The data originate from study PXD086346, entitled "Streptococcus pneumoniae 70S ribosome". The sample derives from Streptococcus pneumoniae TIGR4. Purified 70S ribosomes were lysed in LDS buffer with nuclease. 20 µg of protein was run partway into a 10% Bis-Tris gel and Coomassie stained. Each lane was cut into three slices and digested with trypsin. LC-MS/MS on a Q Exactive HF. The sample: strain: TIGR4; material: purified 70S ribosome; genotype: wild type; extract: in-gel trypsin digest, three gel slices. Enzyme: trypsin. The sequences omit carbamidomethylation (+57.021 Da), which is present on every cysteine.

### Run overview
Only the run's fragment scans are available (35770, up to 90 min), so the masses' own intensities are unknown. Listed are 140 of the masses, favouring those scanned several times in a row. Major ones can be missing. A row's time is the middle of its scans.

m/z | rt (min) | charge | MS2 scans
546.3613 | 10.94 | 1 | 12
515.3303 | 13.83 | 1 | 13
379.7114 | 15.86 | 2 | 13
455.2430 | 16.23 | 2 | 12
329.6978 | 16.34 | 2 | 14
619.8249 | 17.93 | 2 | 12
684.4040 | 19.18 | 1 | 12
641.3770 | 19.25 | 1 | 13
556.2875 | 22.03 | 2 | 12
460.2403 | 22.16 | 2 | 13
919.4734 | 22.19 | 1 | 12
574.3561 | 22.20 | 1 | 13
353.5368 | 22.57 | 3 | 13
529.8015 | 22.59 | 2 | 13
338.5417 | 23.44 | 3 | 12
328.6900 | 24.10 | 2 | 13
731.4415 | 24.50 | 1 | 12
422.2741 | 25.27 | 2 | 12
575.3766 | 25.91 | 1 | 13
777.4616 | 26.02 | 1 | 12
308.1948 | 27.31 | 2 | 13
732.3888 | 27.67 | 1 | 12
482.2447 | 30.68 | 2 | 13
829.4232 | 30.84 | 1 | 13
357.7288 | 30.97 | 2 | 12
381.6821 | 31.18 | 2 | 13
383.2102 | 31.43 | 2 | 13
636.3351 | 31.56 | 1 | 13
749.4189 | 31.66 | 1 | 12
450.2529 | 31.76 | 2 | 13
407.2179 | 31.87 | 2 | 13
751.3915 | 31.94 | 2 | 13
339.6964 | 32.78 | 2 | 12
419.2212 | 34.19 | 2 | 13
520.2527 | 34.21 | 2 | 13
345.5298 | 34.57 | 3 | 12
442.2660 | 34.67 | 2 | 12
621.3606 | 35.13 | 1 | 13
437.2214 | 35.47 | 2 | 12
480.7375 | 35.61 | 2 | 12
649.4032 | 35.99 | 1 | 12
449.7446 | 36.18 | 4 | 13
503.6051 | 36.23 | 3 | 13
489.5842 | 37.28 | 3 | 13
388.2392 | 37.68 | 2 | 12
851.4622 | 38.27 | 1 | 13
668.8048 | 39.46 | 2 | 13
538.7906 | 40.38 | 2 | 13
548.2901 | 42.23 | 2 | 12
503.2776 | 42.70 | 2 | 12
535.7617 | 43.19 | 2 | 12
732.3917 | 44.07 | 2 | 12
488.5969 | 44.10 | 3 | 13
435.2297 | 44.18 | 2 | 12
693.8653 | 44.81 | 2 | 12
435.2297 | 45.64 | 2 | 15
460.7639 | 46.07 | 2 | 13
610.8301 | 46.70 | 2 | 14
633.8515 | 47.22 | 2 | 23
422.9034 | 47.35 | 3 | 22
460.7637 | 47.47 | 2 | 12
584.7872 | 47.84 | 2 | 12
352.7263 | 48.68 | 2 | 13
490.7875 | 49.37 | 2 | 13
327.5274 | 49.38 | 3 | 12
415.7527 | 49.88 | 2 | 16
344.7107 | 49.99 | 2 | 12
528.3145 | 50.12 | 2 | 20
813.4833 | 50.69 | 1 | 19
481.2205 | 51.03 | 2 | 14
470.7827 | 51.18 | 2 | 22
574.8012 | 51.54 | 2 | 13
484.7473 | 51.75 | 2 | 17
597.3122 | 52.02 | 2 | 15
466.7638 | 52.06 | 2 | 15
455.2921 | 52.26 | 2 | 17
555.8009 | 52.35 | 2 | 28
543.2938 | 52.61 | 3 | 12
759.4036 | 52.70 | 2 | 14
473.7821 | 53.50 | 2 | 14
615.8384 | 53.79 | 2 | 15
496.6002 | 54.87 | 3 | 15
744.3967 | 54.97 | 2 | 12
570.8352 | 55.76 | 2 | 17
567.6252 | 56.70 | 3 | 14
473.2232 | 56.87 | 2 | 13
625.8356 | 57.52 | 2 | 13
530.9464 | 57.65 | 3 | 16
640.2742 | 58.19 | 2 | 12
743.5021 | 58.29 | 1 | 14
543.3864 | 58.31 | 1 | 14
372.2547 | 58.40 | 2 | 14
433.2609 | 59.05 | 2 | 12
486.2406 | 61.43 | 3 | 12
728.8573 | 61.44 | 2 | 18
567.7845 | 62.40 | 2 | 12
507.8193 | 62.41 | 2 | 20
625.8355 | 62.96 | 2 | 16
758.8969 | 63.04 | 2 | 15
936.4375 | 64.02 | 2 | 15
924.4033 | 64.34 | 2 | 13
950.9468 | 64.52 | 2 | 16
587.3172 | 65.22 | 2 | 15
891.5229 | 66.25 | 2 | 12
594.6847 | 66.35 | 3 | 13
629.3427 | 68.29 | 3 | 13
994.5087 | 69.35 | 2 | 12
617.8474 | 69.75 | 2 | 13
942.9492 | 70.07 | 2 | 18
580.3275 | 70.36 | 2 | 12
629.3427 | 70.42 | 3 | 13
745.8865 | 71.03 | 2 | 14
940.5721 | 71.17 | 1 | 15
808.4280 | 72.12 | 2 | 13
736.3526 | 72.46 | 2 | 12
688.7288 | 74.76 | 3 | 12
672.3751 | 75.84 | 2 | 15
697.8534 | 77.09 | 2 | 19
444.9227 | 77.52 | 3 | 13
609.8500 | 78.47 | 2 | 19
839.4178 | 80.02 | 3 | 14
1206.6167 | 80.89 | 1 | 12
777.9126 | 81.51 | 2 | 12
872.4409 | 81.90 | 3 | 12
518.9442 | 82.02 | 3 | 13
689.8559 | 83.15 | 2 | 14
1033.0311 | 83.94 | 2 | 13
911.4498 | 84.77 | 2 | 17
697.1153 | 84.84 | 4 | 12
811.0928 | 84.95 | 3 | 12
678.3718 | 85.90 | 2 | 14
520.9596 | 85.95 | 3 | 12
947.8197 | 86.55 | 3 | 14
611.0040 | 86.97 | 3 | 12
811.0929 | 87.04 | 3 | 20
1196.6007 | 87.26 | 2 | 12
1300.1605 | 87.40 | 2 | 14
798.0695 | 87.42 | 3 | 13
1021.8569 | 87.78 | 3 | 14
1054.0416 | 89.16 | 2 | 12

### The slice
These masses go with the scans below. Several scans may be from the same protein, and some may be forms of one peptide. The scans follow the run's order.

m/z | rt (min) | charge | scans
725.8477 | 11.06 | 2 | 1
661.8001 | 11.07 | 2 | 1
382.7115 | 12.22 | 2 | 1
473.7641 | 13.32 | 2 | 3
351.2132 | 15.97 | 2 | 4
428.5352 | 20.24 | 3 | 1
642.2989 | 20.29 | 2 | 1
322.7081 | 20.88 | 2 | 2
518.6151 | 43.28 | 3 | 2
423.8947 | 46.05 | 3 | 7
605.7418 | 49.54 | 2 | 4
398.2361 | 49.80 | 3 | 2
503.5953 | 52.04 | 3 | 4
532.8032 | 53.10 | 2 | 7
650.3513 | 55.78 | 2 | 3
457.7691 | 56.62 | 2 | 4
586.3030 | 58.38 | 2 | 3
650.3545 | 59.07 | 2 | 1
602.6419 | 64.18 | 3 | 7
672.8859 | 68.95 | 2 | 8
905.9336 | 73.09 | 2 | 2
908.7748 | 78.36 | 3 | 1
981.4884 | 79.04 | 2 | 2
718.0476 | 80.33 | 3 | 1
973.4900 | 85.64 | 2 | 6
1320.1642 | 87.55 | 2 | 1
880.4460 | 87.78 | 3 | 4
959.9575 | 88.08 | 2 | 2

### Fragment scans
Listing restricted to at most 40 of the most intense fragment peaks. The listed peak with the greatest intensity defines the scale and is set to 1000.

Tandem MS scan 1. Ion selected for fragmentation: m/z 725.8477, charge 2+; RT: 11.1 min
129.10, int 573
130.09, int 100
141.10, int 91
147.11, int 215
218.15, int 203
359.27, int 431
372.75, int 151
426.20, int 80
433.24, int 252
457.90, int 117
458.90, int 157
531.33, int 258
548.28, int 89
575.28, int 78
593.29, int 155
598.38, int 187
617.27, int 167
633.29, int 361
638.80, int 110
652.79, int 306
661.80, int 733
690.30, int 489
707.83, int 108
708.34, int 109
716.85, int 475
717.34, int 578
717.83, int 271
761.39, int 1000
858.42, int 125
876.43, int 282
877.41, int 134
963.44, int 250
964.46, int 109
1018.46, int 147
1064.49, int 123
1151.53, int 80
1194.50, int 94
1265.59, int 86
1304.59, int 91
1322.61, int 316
Peak assignments: 147.11 y1 +K | 218.15 y2 +A | 433.24 y4 +SQ | 548.28 y5 +D | 761.39 y7 +GR | 876.43 y8 +N[Deamidated] | 963.44 y9 +S | 1064.49 y10 +T | 1151.53 y11 +S | 1265.59 y13 +GG | 633.29 y13 2+ | 1322.61 y14 +G | 661.80 y14 2+ | 575.28 b7 | 690.30 b8 +N[Deamidated] | 1018.46 b11 +GRD | 617.27 b13 2+ +SQ | 1304.59 b14 +A | 652.79 b14 2+ | 129.10 y1-H2O | 130.09 y1-NH3 | 858.42 y8-H2O | 716.85 p-H2O 2+ | 717.34 p-NH3 2+
Sequence: KGGGSTSN[Deamidated]GRDSQAK
Confidence: 99%

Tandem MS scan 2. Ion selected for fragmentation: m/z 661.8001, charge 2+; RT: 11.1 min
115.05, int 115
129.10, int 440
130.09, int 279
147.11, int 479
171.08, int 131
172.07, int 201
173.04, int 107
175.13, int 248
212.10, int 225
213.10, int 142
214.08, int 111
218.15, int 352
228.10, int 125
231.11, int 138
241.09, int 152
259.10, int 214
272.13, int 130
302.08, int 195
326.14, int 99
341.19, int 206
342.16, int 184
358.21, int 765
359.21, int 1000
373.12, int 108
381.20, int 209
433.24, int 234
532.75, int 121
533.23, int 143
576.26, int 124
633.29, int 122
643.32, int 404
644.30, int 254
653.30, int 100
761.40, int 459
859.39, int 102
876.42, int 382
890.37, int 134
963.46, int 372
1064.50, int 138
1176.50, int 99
Relative to scan 1, the neutral mass is about 128.10 Da lighter. Shared peaks include scan 1's y1, y2, y4, y7, y8, y9, y10 and y13 2+. Shifted by that mass: scan 1's b11 to 890.37 (b10 here), b14 to 1176.50 (b13 here).
Peak assignments: 147.11 y1 +K | 218.15 y2 +A | 433.24 y4 +SQ | 761.40 y7 +GRD | 381.20 y7 2+ | 876.42 y8 +N[Deamidated] | 963.46 y9 +S | 1064.50 y10 +T | 532.75 y10 2+ | 576.26 y11 2+ +S | 633.29 y13 2+ +GG | 115.05 b2 +GG | 172.07 b3 +G | 259.10 b4 +S | 890.37 b10 | 1176.50 b13 +SQA | 129.10 y1-H2O | 859.39 y8-NH3 | 241.09 b4-H2O | 231.11 a4 | 653.30 p-NH3 2+
Sequence: GGGSTSN[Deamidated]GRDSQAK
Confidence: 99%

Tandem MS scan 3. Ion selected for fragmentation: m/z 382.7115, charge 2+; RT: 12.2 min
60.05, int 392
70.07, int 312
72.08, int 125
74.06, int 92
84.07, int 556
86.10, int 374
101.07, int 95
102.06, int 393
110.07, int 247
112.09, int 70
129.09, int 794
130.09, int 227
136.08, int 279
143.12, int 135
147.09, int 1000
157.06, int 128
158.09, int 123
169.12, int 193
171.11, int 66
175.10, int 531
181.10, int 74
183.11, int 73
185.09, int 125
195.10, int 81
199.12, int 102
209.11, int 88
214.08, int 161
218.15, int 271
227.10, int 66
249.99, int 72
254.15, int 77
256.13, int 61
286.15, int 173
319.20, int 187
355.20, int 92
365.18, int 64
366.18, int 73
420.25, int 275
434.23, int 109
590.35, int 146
Peak assignments: 218.15 y2 +AK | 319.20 y3 +T | 420.25 y4 +T | 590.35 y6 +GI | 157.06 b2-H2O | 214.08 b3-H2O | 74.06 immonium T | 86.10 immonium L/I
Sequence: SSGITTAK
Confidence: 80%
Also possible: something unlisted (20%)

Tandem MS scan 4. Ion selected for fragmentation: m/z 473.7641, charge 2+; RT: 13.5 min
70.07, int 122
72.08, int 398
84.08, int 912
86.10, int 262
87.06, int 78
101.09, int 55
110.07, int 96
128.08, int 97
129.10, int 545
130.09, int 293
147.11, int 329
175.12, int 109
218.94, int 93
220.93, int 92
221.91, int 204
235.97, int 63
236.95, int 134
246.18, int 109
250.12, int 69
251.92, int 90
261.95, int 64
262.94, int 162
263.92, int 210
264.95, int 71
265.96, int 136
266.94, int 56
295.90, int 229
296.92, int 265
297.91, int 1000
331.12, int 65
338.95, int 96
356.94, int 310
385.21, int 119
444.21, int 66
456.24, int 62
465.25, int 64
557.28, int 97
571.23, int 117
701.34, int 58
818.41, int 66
Peak assignments: 147.11 y1 +K | 246.18 y2 +V | 818.41 y7 | 701.34 b6 | 129.10 y1-H2O | 130.09 y1-NH3 | 571.23 b5-NH3 | 465.25 p-NH3 2+ | 331.12 internal DTN | 444.21 internal DTNL | 72.08 immonium V | 84.08 immonium K-NH3 | 86.10 immonium L/I | 87.06 immonium N
Sequence: KEDTNLVK
Confidence: 90%

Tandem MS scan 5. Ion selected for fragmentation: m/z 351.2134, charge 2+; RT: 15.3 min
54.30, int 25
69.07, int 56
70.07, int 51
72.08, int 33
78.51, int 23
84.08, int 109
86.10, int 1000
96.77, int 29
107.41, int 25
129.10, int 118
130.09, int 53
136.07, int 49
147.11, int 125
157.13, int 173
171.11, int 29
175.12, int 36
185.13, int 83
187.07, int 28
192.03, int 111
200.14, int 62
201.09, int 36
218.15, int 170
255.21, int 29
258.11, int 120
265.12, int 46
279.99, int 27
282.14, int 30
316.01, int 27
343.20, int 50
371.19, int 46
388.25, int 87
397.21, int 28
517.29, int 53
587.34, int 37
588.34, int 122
Peak assignments: 147.11 y1 +K | 218.15 y2 +A | 388.25 y4 +GL | 517.29 y5 +E | 588.34 y6 +A | 185.13 b2 +IA | 371.19 b4 +EG | 129.10 y1-H2O | 130.09 y1-NH3 | 200.14 y2-H2O | 157.13 a2 | 171.11 internal GL | 187.07 internal EG | 201.09 internal AE | 258.11 internal AEG | 84.08 immonium K-NH3 | 86.10 immonium L/I
Sequence: IAEGLAK
Confidence: 99%

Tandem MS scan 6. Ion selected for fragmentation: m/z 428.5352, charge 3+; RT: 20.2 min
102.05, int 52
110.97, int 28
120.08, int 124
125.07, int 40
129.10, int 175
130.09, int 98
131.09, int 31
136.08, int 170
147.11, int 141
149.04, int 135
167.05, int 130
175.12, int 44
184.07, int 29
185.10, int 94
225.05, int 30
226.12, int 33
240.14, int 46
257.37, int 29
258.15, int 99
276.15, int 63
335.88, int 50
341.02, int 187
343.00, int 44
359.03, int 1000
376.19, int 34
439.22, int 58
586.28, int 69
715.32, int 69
Peak assignments: 147.11 y1 +K | 276.15 y2 +E | 439.22 y3 +Y | 586.28 y4 +F | 715.32 y5 +E | 129.10 y1-H2O | 130.09 y1-NH3 | 258.15 y2-H2O | 102.05 immonium E | 120.08 immonium F | 136.08 immonium Y
Sequence: DPNNKEFYEK
Confidence: 99%

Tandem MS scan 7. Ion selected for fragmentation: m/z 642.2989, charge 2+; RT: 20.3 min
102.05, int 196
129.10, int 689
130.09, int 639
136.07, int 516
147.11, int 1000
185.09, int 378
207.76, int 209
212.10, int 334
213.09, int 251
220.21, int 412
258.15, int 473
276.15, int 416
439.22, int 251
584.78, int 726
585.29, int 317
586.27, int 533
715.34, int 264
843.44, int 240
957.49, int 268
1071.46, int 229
Same neutral mass as scan 6, in a different charge state and at about the same time. The peaks in common include scan 6's y1, y2 and y3.
Peak assignments: 147.11 y1 +K | 276.15 y2 +E | 439.22 y3 +Y | 715.34 y5 +EF | 843.44 y6 +K | 584.78 y9 2+ +PNN | 213.09 b2 +DP | 129.10 y1-H2O | 130.09 y1-NH3 | 258.15 y2-H2O | 185.09 a2 | 212.10 internal PN | 102.05 immonium E | 136.07 immonium Y
Sequence: DPNNKEFYEK
Confidence: 99%

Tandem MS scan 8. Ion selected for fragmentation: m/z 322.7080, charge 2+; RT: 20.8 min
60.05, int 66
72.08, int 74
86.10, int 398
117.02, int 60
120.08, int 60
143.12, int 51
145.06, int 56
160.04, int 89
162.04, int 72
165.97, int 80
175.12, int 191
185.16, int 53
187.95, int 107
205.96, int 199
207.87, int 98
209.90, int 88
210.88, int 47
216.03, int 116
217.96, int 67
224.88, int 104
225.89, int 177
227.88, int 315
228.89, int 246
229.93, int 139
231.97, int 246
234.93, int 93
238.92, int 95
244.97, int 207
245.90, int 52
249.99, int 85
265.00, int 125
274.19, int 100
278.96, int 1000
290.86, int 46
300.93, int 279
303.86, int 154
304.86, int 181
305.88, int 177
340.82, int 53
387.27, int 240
Peak assignments: none
Sequence: unassigned

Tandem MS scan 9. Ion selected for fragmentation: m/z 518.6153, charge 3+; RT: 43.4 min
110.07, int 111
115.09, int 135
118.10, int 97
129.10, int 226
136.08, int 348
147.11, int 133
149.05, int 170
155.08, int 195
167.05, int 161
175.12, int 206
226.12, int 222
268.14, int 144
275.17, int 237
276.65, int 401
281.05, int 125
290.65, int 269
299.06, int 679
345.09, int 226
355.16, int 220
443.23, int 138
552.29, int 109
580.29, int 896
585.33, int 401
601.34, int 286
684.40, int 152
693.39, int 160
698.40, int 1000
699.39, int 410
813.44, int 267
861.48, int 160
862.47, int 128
Peak assignments: 175.12 y1 +R | 601.34 y6 | 698.40 y7 +P | 443.23 b4 | 580.29 b5 +H | 290.65 b5 2+ | 693.39 b6 +I | 268.14 b2-NH3 | 155.08 internal PG | 110.07 immonium H | 136.08 immonium Y
Sequence: QRGTHIYPGVNVGR
Confidence: 90%

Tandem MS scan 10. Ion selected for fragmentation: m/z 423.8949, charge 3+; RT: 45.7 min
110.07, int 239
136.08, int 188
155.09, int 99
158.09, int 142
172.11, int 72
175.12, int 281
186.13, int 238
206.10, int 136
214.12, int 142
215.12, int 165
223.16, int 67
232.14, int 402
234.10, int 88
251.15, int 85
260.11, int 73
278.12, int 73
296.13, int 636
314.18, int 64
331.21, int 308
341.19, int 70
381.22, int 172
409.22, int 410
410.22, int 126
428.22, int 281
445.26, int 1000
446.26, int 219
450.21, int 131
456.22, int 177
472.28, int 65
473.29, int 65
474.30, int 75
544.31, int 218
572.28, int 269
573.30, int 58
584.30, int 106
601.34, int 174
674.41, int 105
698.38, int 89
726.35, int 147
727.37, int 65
Relative to scan 9, this peptide measures about 284.16 Da lighter. Recurring here: scan 9's y1 and y6. Shifted by that mass: that scan's b5 to 296.13 (b3 here), b6 to 409.22 (b4 here).
Peak assignments: 175.12 y1 +R | 232.14 y2 +G | 331.21 y3 +V | 601.34 y6 +GVN | 296.13 b3 +GTH | 409.22 b4 +I | 572.28 b5 +Y | 726.35 b7 +PG | 158.09 y1-NH3 | 215.12 y2-NH3 | 314.18 y3-NH3 | 428.22 y4-NH3 | 341.19 y7-NH3 2+ | 278.12 b3-H2O | 381.22 a4 | 186.13 internal VN-CO | 214.12 internal VN | 223.16 internal HI-CO | 251.15 internal HI | 110.07 immonium H | 136.08 immonium Y
Sequence: GTHIYPGVNVGR
Confidence: 99%

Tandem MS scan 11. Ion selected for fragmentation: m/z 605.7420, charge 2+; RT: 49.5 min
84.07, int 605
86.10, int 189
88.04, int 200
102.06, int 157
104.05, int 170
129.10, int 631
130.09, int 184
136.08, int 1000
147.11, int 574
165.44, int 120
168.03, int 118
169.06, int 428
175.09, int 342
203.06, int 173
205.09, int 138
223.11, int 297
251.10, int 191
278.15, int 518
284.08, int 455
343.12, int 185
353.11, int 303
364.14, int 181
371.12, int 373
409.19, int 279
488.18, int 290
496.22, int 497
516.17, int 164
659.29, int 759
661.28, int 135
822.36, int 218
Peak assignments: 147.11 y1 +K | 278.15 y2 +M | 409.19 y3 +M | 496.22 y4 +S | 659.29 y5 +Y | 822.36 y6 +Y | 129.10 y1-H2O | 130.09 y1-NH3 | 169.06 b2-H2O | 284.08 b3-H2O | 371.12 b4-H2O | 102.06 a1 | 223.11 internal SY-CO | 251.10 internal SY | 88.04 immonium D | 104.05 immonium M | 136.08 immonium Y
Sequence: EGDSYYSMMK
Confidence: 99%

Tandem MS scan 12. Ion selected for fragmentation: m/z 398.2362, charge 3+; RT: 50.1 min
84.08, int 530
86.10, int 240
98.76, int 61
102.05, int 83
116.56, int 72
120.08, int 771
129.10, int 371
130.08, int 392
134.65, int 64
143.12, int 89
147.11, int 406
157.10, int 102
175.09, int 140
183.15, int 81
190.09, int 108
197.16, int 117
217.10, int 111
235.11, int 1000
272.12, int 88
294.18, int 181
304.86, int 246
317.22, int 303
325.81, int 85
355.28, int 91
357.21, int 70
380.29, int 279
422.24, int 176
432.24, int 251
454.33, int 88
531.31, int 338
Peak assignments: 147.11 y1 +K | 294.18 y2 +F | 422.24 y4 +GA | 355.28 b3 +KLI | 129.10 y1-H2O | 84.08 immonium K-NH3 | 86.10 immonium L/I | 102.05 immonium E | 120.08 immonium F
Sequence: KLIVTSEGAFK
Confidence: 90%

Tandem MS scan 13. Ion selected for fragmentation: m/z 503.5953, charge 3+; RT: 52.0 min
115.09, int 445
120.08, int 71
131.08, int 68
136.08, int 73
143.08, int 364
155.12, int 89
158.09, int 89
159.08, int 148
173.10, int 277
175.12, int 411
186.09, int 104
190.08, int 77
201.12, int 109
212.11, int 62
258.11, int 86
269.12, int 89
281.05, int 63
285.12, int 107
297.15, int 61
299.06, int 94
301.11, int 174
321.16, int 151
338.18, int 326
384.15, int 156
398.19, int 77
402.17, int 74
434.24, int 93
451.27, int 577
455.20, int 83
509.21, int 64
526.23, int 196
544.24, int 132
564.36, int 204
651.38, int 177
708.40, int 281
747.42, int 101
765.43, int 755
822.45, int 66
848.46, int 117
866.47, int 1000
Peak assignments: 175.12 y1 +R | 338.18 y2 +Y | 451.27 y3 +L | 564.36 y4 +I | 651.38 y5 +S | 708.40 y6 +G | 765.43 y7 +G | 866.47 y8 +T | 143.08 b2 +AA | 258.11 b3 +D | 544.24 b6 +GQT | 158.09 y1-NH3 | 321.16 y2-NH3 | 434.24 y3-NH3 | 747.42 y7-H2O | 848.46 y8-H2O | 526.23 b6-H2O | 115.09 a2 | 131.08 internal TG-CO | 159.08 internal TG | 186.09 internal GQ | 201.12 internal TV | 301.11 internal DGQ | 136.08 immonium Y
Sequence: AADGQTVTGGSILYR
Confidence: 99%

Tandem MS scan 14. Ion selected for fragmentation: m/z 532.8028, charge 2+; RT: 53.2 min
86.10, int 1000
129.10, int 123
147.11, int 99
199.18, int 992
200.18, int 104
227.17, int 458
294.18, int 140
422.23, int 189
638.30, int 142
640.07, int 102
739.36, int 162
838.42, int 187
Relative to scan 12, this peptide measures about 128.10 Da lighter. The peaks in common include that scan's y1, y2 and y4. Moved by the same mass: that scan's b3 to 227.17 (b2 here).
Peak assignments: 147.11 y1 +K | 294.18 y2 +F | 422.23 y4 +GA | 638.30 y6 +SE | 739.36 y7 +T | 838.42 y8 +V | 227.17 b2 +LI | 129.10 y1-H2O | 199.18 a2 | 86.10 immonium L/I
Sequence: LIVTSEGAFK
Confidence: 99%

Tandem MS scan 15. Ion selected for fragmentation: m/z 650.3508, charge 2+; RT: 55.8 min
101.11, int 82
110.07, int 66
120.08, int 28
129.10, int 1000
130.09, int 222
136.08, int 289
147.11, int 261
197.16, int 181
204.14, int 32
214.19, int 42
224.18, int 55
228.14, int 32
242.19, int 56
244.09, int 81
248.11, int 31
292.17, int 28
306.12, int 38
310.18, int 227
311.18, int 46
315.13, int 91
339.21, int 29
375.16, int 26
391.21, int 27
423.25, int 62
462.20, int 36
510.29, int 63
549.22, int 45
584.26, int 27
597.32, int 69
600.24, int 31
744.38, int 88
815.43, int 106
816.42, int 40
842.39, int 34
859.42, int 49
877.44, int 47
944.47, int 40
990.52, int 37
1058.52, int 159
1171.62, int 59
Peak assignments: 147.11 y1 +K | 310.18 y2 +Y | 510.29 y4 +SL | 597.32 y5 +S | 744.38 y6 +F | 815.43 y7 +A | 944.47 y8 +E | 1058.52 y9 +N | 242.19 b2 +KI | 877.44 b8 | 990.52 b9 +L | 129.10 y1-H2O | 224.18 b2-H2O | 859.42 b8-H2O | 101.11 a1 | 214.19 a2 | 244.09 internal NE | 315.13 internal NEA | 462.20 internal NEAF | 120.08 immonium F | 136.08 immonium Y
Sequence: KINEAFSSLYK
Confidence: 99%

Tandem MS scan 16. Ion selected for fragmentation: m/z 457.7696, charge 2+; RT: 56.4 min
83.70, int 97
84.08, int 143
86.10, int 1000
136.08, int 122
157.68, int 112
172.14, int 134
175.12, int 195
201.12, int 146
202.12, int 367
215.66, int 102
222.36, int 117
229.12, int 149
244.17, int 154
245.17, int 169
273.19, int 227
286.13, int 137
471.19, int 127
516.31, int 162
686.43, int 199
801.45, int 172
Peak assignments: 175.12 y1 +R | 516.31 y4 +LID | 686.43 y6 +GL | 801.45 y7 +D | 229.12 b2 +ID | 201.12 a2 | 86.10 immonium L/I
Sequence: IDGLLIDR
Confidence: 99%

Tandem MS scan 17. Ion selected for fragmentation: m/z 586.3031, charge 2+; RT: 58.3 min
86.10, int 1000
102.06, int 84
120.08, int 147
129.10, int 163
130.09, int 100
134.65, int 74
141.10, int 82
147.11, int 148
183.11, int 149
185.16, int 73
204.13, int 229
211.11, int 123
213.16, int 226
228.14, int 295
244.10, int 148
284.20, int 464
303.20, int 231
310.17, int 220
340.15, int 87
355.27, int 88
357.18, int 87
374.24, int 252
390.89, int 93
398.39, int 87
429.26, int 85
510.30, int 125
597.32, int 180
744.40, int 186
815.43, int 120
Relative to scan 15, this peptide measures about 128.10 Da lighter. Recurring here: scan 15's y1, y2, y4, y5, y6 and y7.
Peak assignments: 147.11 y1 +K | 310.17 y2 +Y | 510.30 y4 +SL | 597.32 y5 +S | 744.40 y6 +F | 815.43 y7 +A | 228.14 b2 +IN | 357.18 b3 +E | 129.10 y1-H2O | 130.09 y1-NH3 | 211.11 b2-NH3 | 340.15 b3-NH3 | 244.10 internal NE | 86.10 immonium L/I | 120.08 immonium F
Sequence: INEAFSSLYK
Confidence: 99%

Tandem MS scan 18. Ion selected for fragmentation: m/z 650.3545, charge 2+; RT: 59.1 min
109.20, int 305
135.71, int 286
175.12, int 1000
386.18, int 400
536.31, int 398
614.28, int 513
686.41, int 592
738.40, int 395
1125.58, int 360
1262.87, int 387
Relative to scan 16, this peptide measures about 385.17 Da heavier. The peaks in common include that scan's y1 and y6. Shifted by that mass: scan 16's b2 to 614.28 (b5 here).
Peak assignments: 175.12 y1 +R | 686.41 y6 | 386.18 b3 +NDR | 614.28 b5 +ID | 1125.58 b10
Sequence: NDRIDGLLIDR
Confidence: 90%

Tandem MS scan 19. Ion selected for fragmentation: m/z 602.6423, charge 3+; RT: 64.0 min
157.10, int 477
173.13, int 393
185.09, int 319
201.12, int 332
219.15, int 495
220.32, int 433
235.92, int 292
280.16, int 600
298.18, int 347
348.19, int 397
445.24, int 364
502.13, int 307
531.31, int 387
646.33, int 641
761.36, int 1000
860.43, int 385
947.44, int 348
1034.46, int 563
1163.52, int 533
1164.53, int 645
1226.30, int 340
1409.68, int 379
Peak assignments: 531.31 y4 | 646.33 y5 +D | 761.36 y6 +D | 860.43 y7 +V | 1163.52 y10 +ESS | 1409.68 y12 +FV | 298.18 internal PSL | 348.19 internal SLF | 445.24 internal PSLF | 1164.53 y10 M+1
Sequence: VPSLFVESSVDDRPMK
Confidence: 90%

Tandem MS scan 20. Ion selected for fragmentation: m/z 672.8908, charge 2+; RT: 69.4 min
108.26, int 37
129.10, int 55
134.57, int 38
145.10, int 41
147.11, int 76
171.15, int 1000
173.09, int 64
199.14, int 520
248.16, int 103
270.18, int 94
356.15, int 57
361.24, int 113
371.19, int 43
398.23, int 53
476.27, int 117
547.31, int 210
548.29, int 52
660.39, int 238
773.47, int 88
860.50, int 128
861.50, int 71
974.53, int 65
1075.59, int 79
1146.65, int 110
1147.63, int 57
Peak assignments: 147.11 y1 +K | 248.16 y2 +T | 361.24 y3 +I | 476.27 y4 +D | 547.31 y5 +A | 660.39 y6 +I | 773.47 y7 +I | 860.50 y8 +S | 1075.59 y10 +TN | 1146.65 y11 +A | 199.14 b2 +VV | 270.18 b3 +A | 129.10 y1-H2O | 171.15 a2
Sequence: VVATNSIIADITK
Confidence: 99%

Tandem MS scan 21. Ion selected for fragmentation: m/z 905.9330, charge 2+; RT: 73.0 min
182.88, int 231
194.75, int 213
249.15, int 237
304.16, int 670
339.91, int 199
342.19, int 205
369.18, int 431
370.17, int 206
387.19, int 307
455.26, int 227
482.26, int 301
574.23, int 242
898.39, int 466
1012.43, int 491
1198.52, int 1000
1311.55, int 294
Peak assignments: 304.16 y2 +ER | 898.39 y8 | 1012.43 y9 +N | 1198.52 y10 +W | 387.19 b4 | 369.18 b4-H2O | 482.26 b5-H2O
Sequence: GTIDLIWNGYSATDER
Confidence: 90%

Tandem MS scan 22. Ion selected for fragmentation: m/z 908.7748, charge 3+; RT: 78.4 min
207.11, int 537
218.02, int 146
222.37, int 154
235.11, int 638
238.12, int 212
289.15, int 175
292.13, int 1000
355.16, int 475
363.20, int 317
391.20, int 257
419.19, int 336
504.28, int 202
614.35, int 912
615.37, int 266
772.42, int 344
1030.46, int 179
Peak assignments: 614.35 y5 | 772.42 y7 +GT | 235.11 b2 +AY | 292.13 b3 +G | 391.20 b4 +V | 207.11 a2 | 363.20 a4 | 355.16 internal PEQ | 419.19 internal PSAY
Sequence: AYGVPSAYIWEINTEEEGTPEQIK
Confidence: 60%
Also possible: something unlisted (40%)

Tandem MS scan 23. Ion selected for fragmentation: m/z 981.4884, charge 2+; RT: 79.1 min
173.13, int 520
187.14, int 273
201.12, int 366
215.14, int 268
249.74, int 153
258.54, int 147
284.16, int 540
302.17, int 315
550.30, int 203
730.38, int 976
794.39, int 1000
Peak assignments: 550.30 y5 | 794.39 y7 +PM[Oxidation] | 201.12 b2 +SI | 302.17 b3 +T | 730.38 y7-CH4SO | 284.16 b3-H2O | 173.13 a2 | 187.14 internal IT-CO | 215.14 internal IT
Sequence: SITIGFDSTFVPM[Oxidation]GFAQK
Confidence: 60%
Also possible: something unlisted (40%)

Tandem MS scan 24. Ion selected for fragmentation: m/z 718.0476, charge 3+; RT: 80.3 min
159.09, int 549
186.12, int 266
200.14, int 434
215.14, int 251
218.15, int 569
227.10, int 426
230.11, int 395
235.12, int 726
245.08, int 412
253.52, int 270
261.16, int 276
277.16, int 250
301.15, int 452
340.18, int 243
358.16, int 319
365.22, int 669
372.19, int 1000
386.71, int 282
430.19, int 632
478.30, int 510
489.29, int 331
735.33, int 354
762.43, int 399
Peak assignments: 218.15 y2 +AK | 365.22 y3 +F | 478.30 y4 +I | 186.12 b2 +GK | 430.19 b4 +ED | 735.33 b7 +PHA | 200.14 y2-H2O | 159.09 immonium W
Sequence: GKEDPHAWLNLENGIIFAK
Confidence: 90%

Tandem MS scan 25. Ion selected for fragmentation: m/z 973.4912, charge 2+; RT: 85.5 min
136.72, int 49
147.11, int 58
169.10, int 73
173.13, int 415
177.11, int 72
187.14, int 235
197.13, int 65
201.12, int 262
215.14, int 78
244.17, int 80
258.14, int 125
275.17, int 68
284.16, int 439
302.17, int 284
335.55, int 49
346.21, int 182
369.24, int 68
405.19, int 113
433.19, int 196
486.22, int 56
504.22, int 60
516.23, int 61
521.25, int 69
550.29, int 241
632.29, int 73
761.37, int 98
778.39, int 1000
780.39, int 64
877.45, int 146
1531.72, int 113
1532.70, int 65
Peak assignments: 147.11 y1 +K | 275.17 y2 +Q | 346.21 y3 +A | 550.29 y5 +GF | 778.39 y7 +PM | 877.45 y8 +V | 1531.72 y14 | 201.12 b2 +SI | 302.17 b3 +T | 258.14 y2-NH3 | 761.37 y7-NH3 | 284.16 b3-H2O | 173.13 a2 | 187.14 internal IT-CO | 215.14 internal IT | 433.19 internal PMGF
Sequence: SITIGFDSTFVPMGFAQK
Confidence: 99%

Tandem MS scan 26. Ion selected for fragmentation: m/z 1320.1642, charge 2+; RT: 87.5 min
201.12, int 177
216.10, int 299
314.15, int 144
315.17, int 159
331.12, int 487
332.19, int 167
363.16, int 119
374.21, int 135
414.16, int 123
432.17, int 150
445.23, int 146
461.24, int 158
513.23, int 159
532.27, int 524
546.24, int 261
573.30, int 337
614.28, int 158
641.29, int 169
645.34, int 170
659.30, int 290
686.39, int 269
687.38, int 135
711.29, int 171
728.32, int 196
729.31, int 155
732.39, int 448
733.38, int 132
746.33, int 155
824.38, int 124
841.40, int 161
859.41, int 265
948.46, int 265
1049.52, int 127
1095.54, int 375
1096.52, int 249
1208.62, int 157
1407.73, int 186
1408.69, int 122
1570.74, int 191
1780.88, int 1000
Peak assignments: 332.19 y3 +QGK | 461.24 y4 +E | 532.27 y5 +A | 732.39 y7 +SI | 948.46 y9 +TD | 1095.54 y10 +F | 1208.62 y11 +I | 1407.73 y13 +AQ | 1780.88 y16 +PIY | 201.12 b2 +TV | 746.33 b7 | 859.41 b8 +I | 315.17 y3-NH3 | 513.23 b5-H2O | 614.28 b6-H2O | 728.32 b7-H2O | 729.31 b7-NH3 | 841.40 b8-H2O | 216.10 internal SQ | 331.12 internal SQD | 374.21 internal PIY | 432.17 internal SQDT | 573.30 internal PIYAQ | 686.39 internal PIYAQI
Sequence: TVSQDTNIPIYAQIFTDSIAEQGK
Confidence: 90%

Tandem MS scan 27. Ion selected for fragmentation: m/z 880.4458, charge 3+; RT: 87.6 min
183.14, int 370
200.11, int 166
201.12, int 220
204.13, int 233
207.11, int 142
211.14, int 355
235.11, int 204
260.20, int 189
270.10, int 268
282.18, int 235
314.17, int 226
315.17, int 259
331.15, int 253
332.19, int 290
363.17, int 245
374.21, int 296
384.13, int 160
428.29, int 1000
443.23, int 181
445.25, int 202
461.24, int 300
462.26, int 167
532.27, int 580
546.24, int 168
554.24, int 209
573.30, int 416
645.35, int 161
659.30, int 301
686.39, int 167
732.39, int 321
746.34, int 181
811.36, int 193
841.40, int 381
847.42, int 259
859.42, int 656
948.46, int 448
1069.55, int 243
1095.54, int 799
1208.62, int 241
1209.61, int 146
The same neutral mass as scan 26, at another charge and at about the same time. Recurring here: scan 26's b8, y3, y4, y5, y7, y9, y10 and y11.
Peak assignments: 204.13 y2 +GK | 332.19 y3 +Q | 461.24 y4 +E | 532.27 y5 +A | 732.39 y7 +SI | 847.42 y8 +D | 948.46 y9 +T | 1095.54 y10 +F | 1208.62 y11 +I | 746.34 b7 | 859.42 b8 +I | 1069.55 b10 +PI | 315.17 y3-NH3 | 443.23 y4-H2O | 841.40 b8-H2O | 207.11 internal YA-CO | 235.11 internal YA | 363.17 internal YAQ | 374.21 internal PIY | 445.25 internal PIYA | 573.30 internal PIYAQ | 686.39 internal PIYAQI
Sequence: TVSQDTNIPIYAQIFTDSIAEQGK
Confidence: 99%

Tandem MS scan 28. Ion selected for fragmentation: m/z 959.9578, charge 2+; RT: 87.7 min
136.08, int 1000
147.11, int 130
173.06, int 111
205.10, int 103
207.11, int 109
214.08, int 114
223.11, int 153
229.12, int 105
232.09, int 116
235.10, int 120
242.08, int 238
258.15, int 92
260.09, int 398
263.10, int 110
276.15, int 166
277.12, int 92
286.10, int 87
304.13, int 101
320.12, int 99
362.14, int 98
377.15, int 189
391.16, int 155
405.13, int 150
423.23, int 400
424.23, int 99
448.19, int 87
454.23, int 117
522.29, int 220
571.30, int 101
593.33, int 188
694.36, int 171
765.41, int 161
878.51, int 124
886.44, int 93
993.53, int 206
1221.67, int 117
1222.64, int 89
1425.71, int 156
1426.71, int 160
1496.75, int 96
Peak assignments: 147.11 y1 +K | 276.15 y2 +E | 423.23 y3 +F | 522.29 y4 +V | 593.33 y5 +A | 694.36 y6 +T | 765.41 y7 +A | 878.51 y8 +L | 993.53 y9 +D | 1425.71 y13 | 1496.75 y14 +A | 173.06 b2 +DG | 260.09 b3 +S | 258.15 y2-H2O | 242.08 b3-H2O | 405.13 b4-H2O | 232.09 a3 | 205.10 internal GF | 229.12 internal DI | 263.10 internal FD | 277.12 internal FE | 320.12 internal GFD | 391.16 internal AGFD | 136.08 immonium Y | 1426.71 y13 M+1
Sequence: DGSYAGFDIDLATAVFEK
Confidence: 99%

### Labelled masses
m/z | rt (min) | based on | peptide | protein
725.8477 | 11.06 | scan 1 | KGGGSTSN[Deamidated]GRDSQAK | rpmA
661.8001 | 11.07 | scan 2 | GGGSTSN[Deamidated]GRDSQAK | rpmA
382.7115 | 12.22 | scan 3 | SSGITTAK (uncertain) | aatB, if the peptide is right
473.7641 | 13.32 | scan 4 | KEDTNLVK | aatB
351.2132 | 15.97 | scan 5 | IAEGLAK | psaA
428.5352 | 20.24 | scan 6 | DPNNKEFYEK | psaA
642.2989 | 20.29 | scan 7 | DPNNKEFYEK | psaA
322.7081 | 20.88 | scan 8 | unlabelled | -
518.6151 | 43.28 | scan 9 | QRGTHIYPGVNVGR | rpmA
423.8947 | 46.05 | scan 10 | GTHIYPGVNVGR | rpmA
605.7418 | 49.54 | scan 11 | EGDSYYSMMK | psaA
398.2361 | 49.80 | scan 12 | KLIVTSEGAFK | psaA
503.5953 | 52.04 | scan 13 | AADGQTVTGGSILYR | rpmA
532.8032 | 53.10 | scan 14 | LIVTSEGAFK | psaA
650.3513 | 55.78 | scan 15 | KINEAFSSLYK | aatB
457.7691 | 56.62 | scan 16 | IDGLLIDR | aatB
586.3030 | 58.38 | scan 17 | INEAFSSLYK | aatB
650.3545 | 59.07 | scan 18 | NDRIDGLLIDR | aatB
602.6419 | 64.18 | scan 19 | VPSLFVESSVDDRPMK | psaA
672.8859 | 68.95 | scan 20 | VVATNSIIADITK | psaA
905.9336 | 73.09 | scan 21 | GTIDLIWNGYSATDER | aatB
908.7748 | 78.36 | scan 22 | AYGVPSAYIWEINTEEEGTPEQIK (uncertain) | psaA, if the peptide is right
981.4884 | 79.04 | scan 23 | SITIGFDSTFVPM[Oxidation]GFAQK (uncertain) | aatB, if the peptide is right
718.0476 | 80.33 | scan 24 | GKEDPHAWLNLENGIIFAK | psaA
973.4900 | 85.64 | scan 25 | SITIGFDSTFVPMGFAQK | aatB
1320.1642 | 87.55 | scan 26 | TVSQDTNIPIYAQIFTDSIAEQGK | psaA
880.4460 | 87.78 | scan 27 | TVSQDTNIPIYAQIFTDSIAEQGK | psaA
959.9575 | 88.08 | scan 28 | DGSYAGFDIDLATAVFEK | aatB

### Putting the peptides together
- Scans 1, 2, 9, 10 and 13: 5 peptides of Large ribosomal subunit protein bL27 (rpmA, P66135). These scans cover residues 13-27 and 33-61 of its 94 residues.
- Scans 4, 15, 16, 17, 18, 21, 25 and 28: 8 peptides of Amino acid ABC transporter, amino acid-binding protein (aatB, A0A0H2UQY7). These scans cover residues 40-75, 97-112, 191-201 and 235-253 of its 278 residues. Scans 3 and 23 may belong here too.
- Scans 5, 6, 7, 11, 12, 14, 19, 20, 24, 26 and 27: 9 peptides of Manganese ABC transporter substrate-binding lipoprotein PsaA (psaA, P0A4G2). These scans cover residues 35-47, 134-152, 162-171, 199-209, 248-297 and 303-309 of its 309 residues. Scan 22 may belong here too.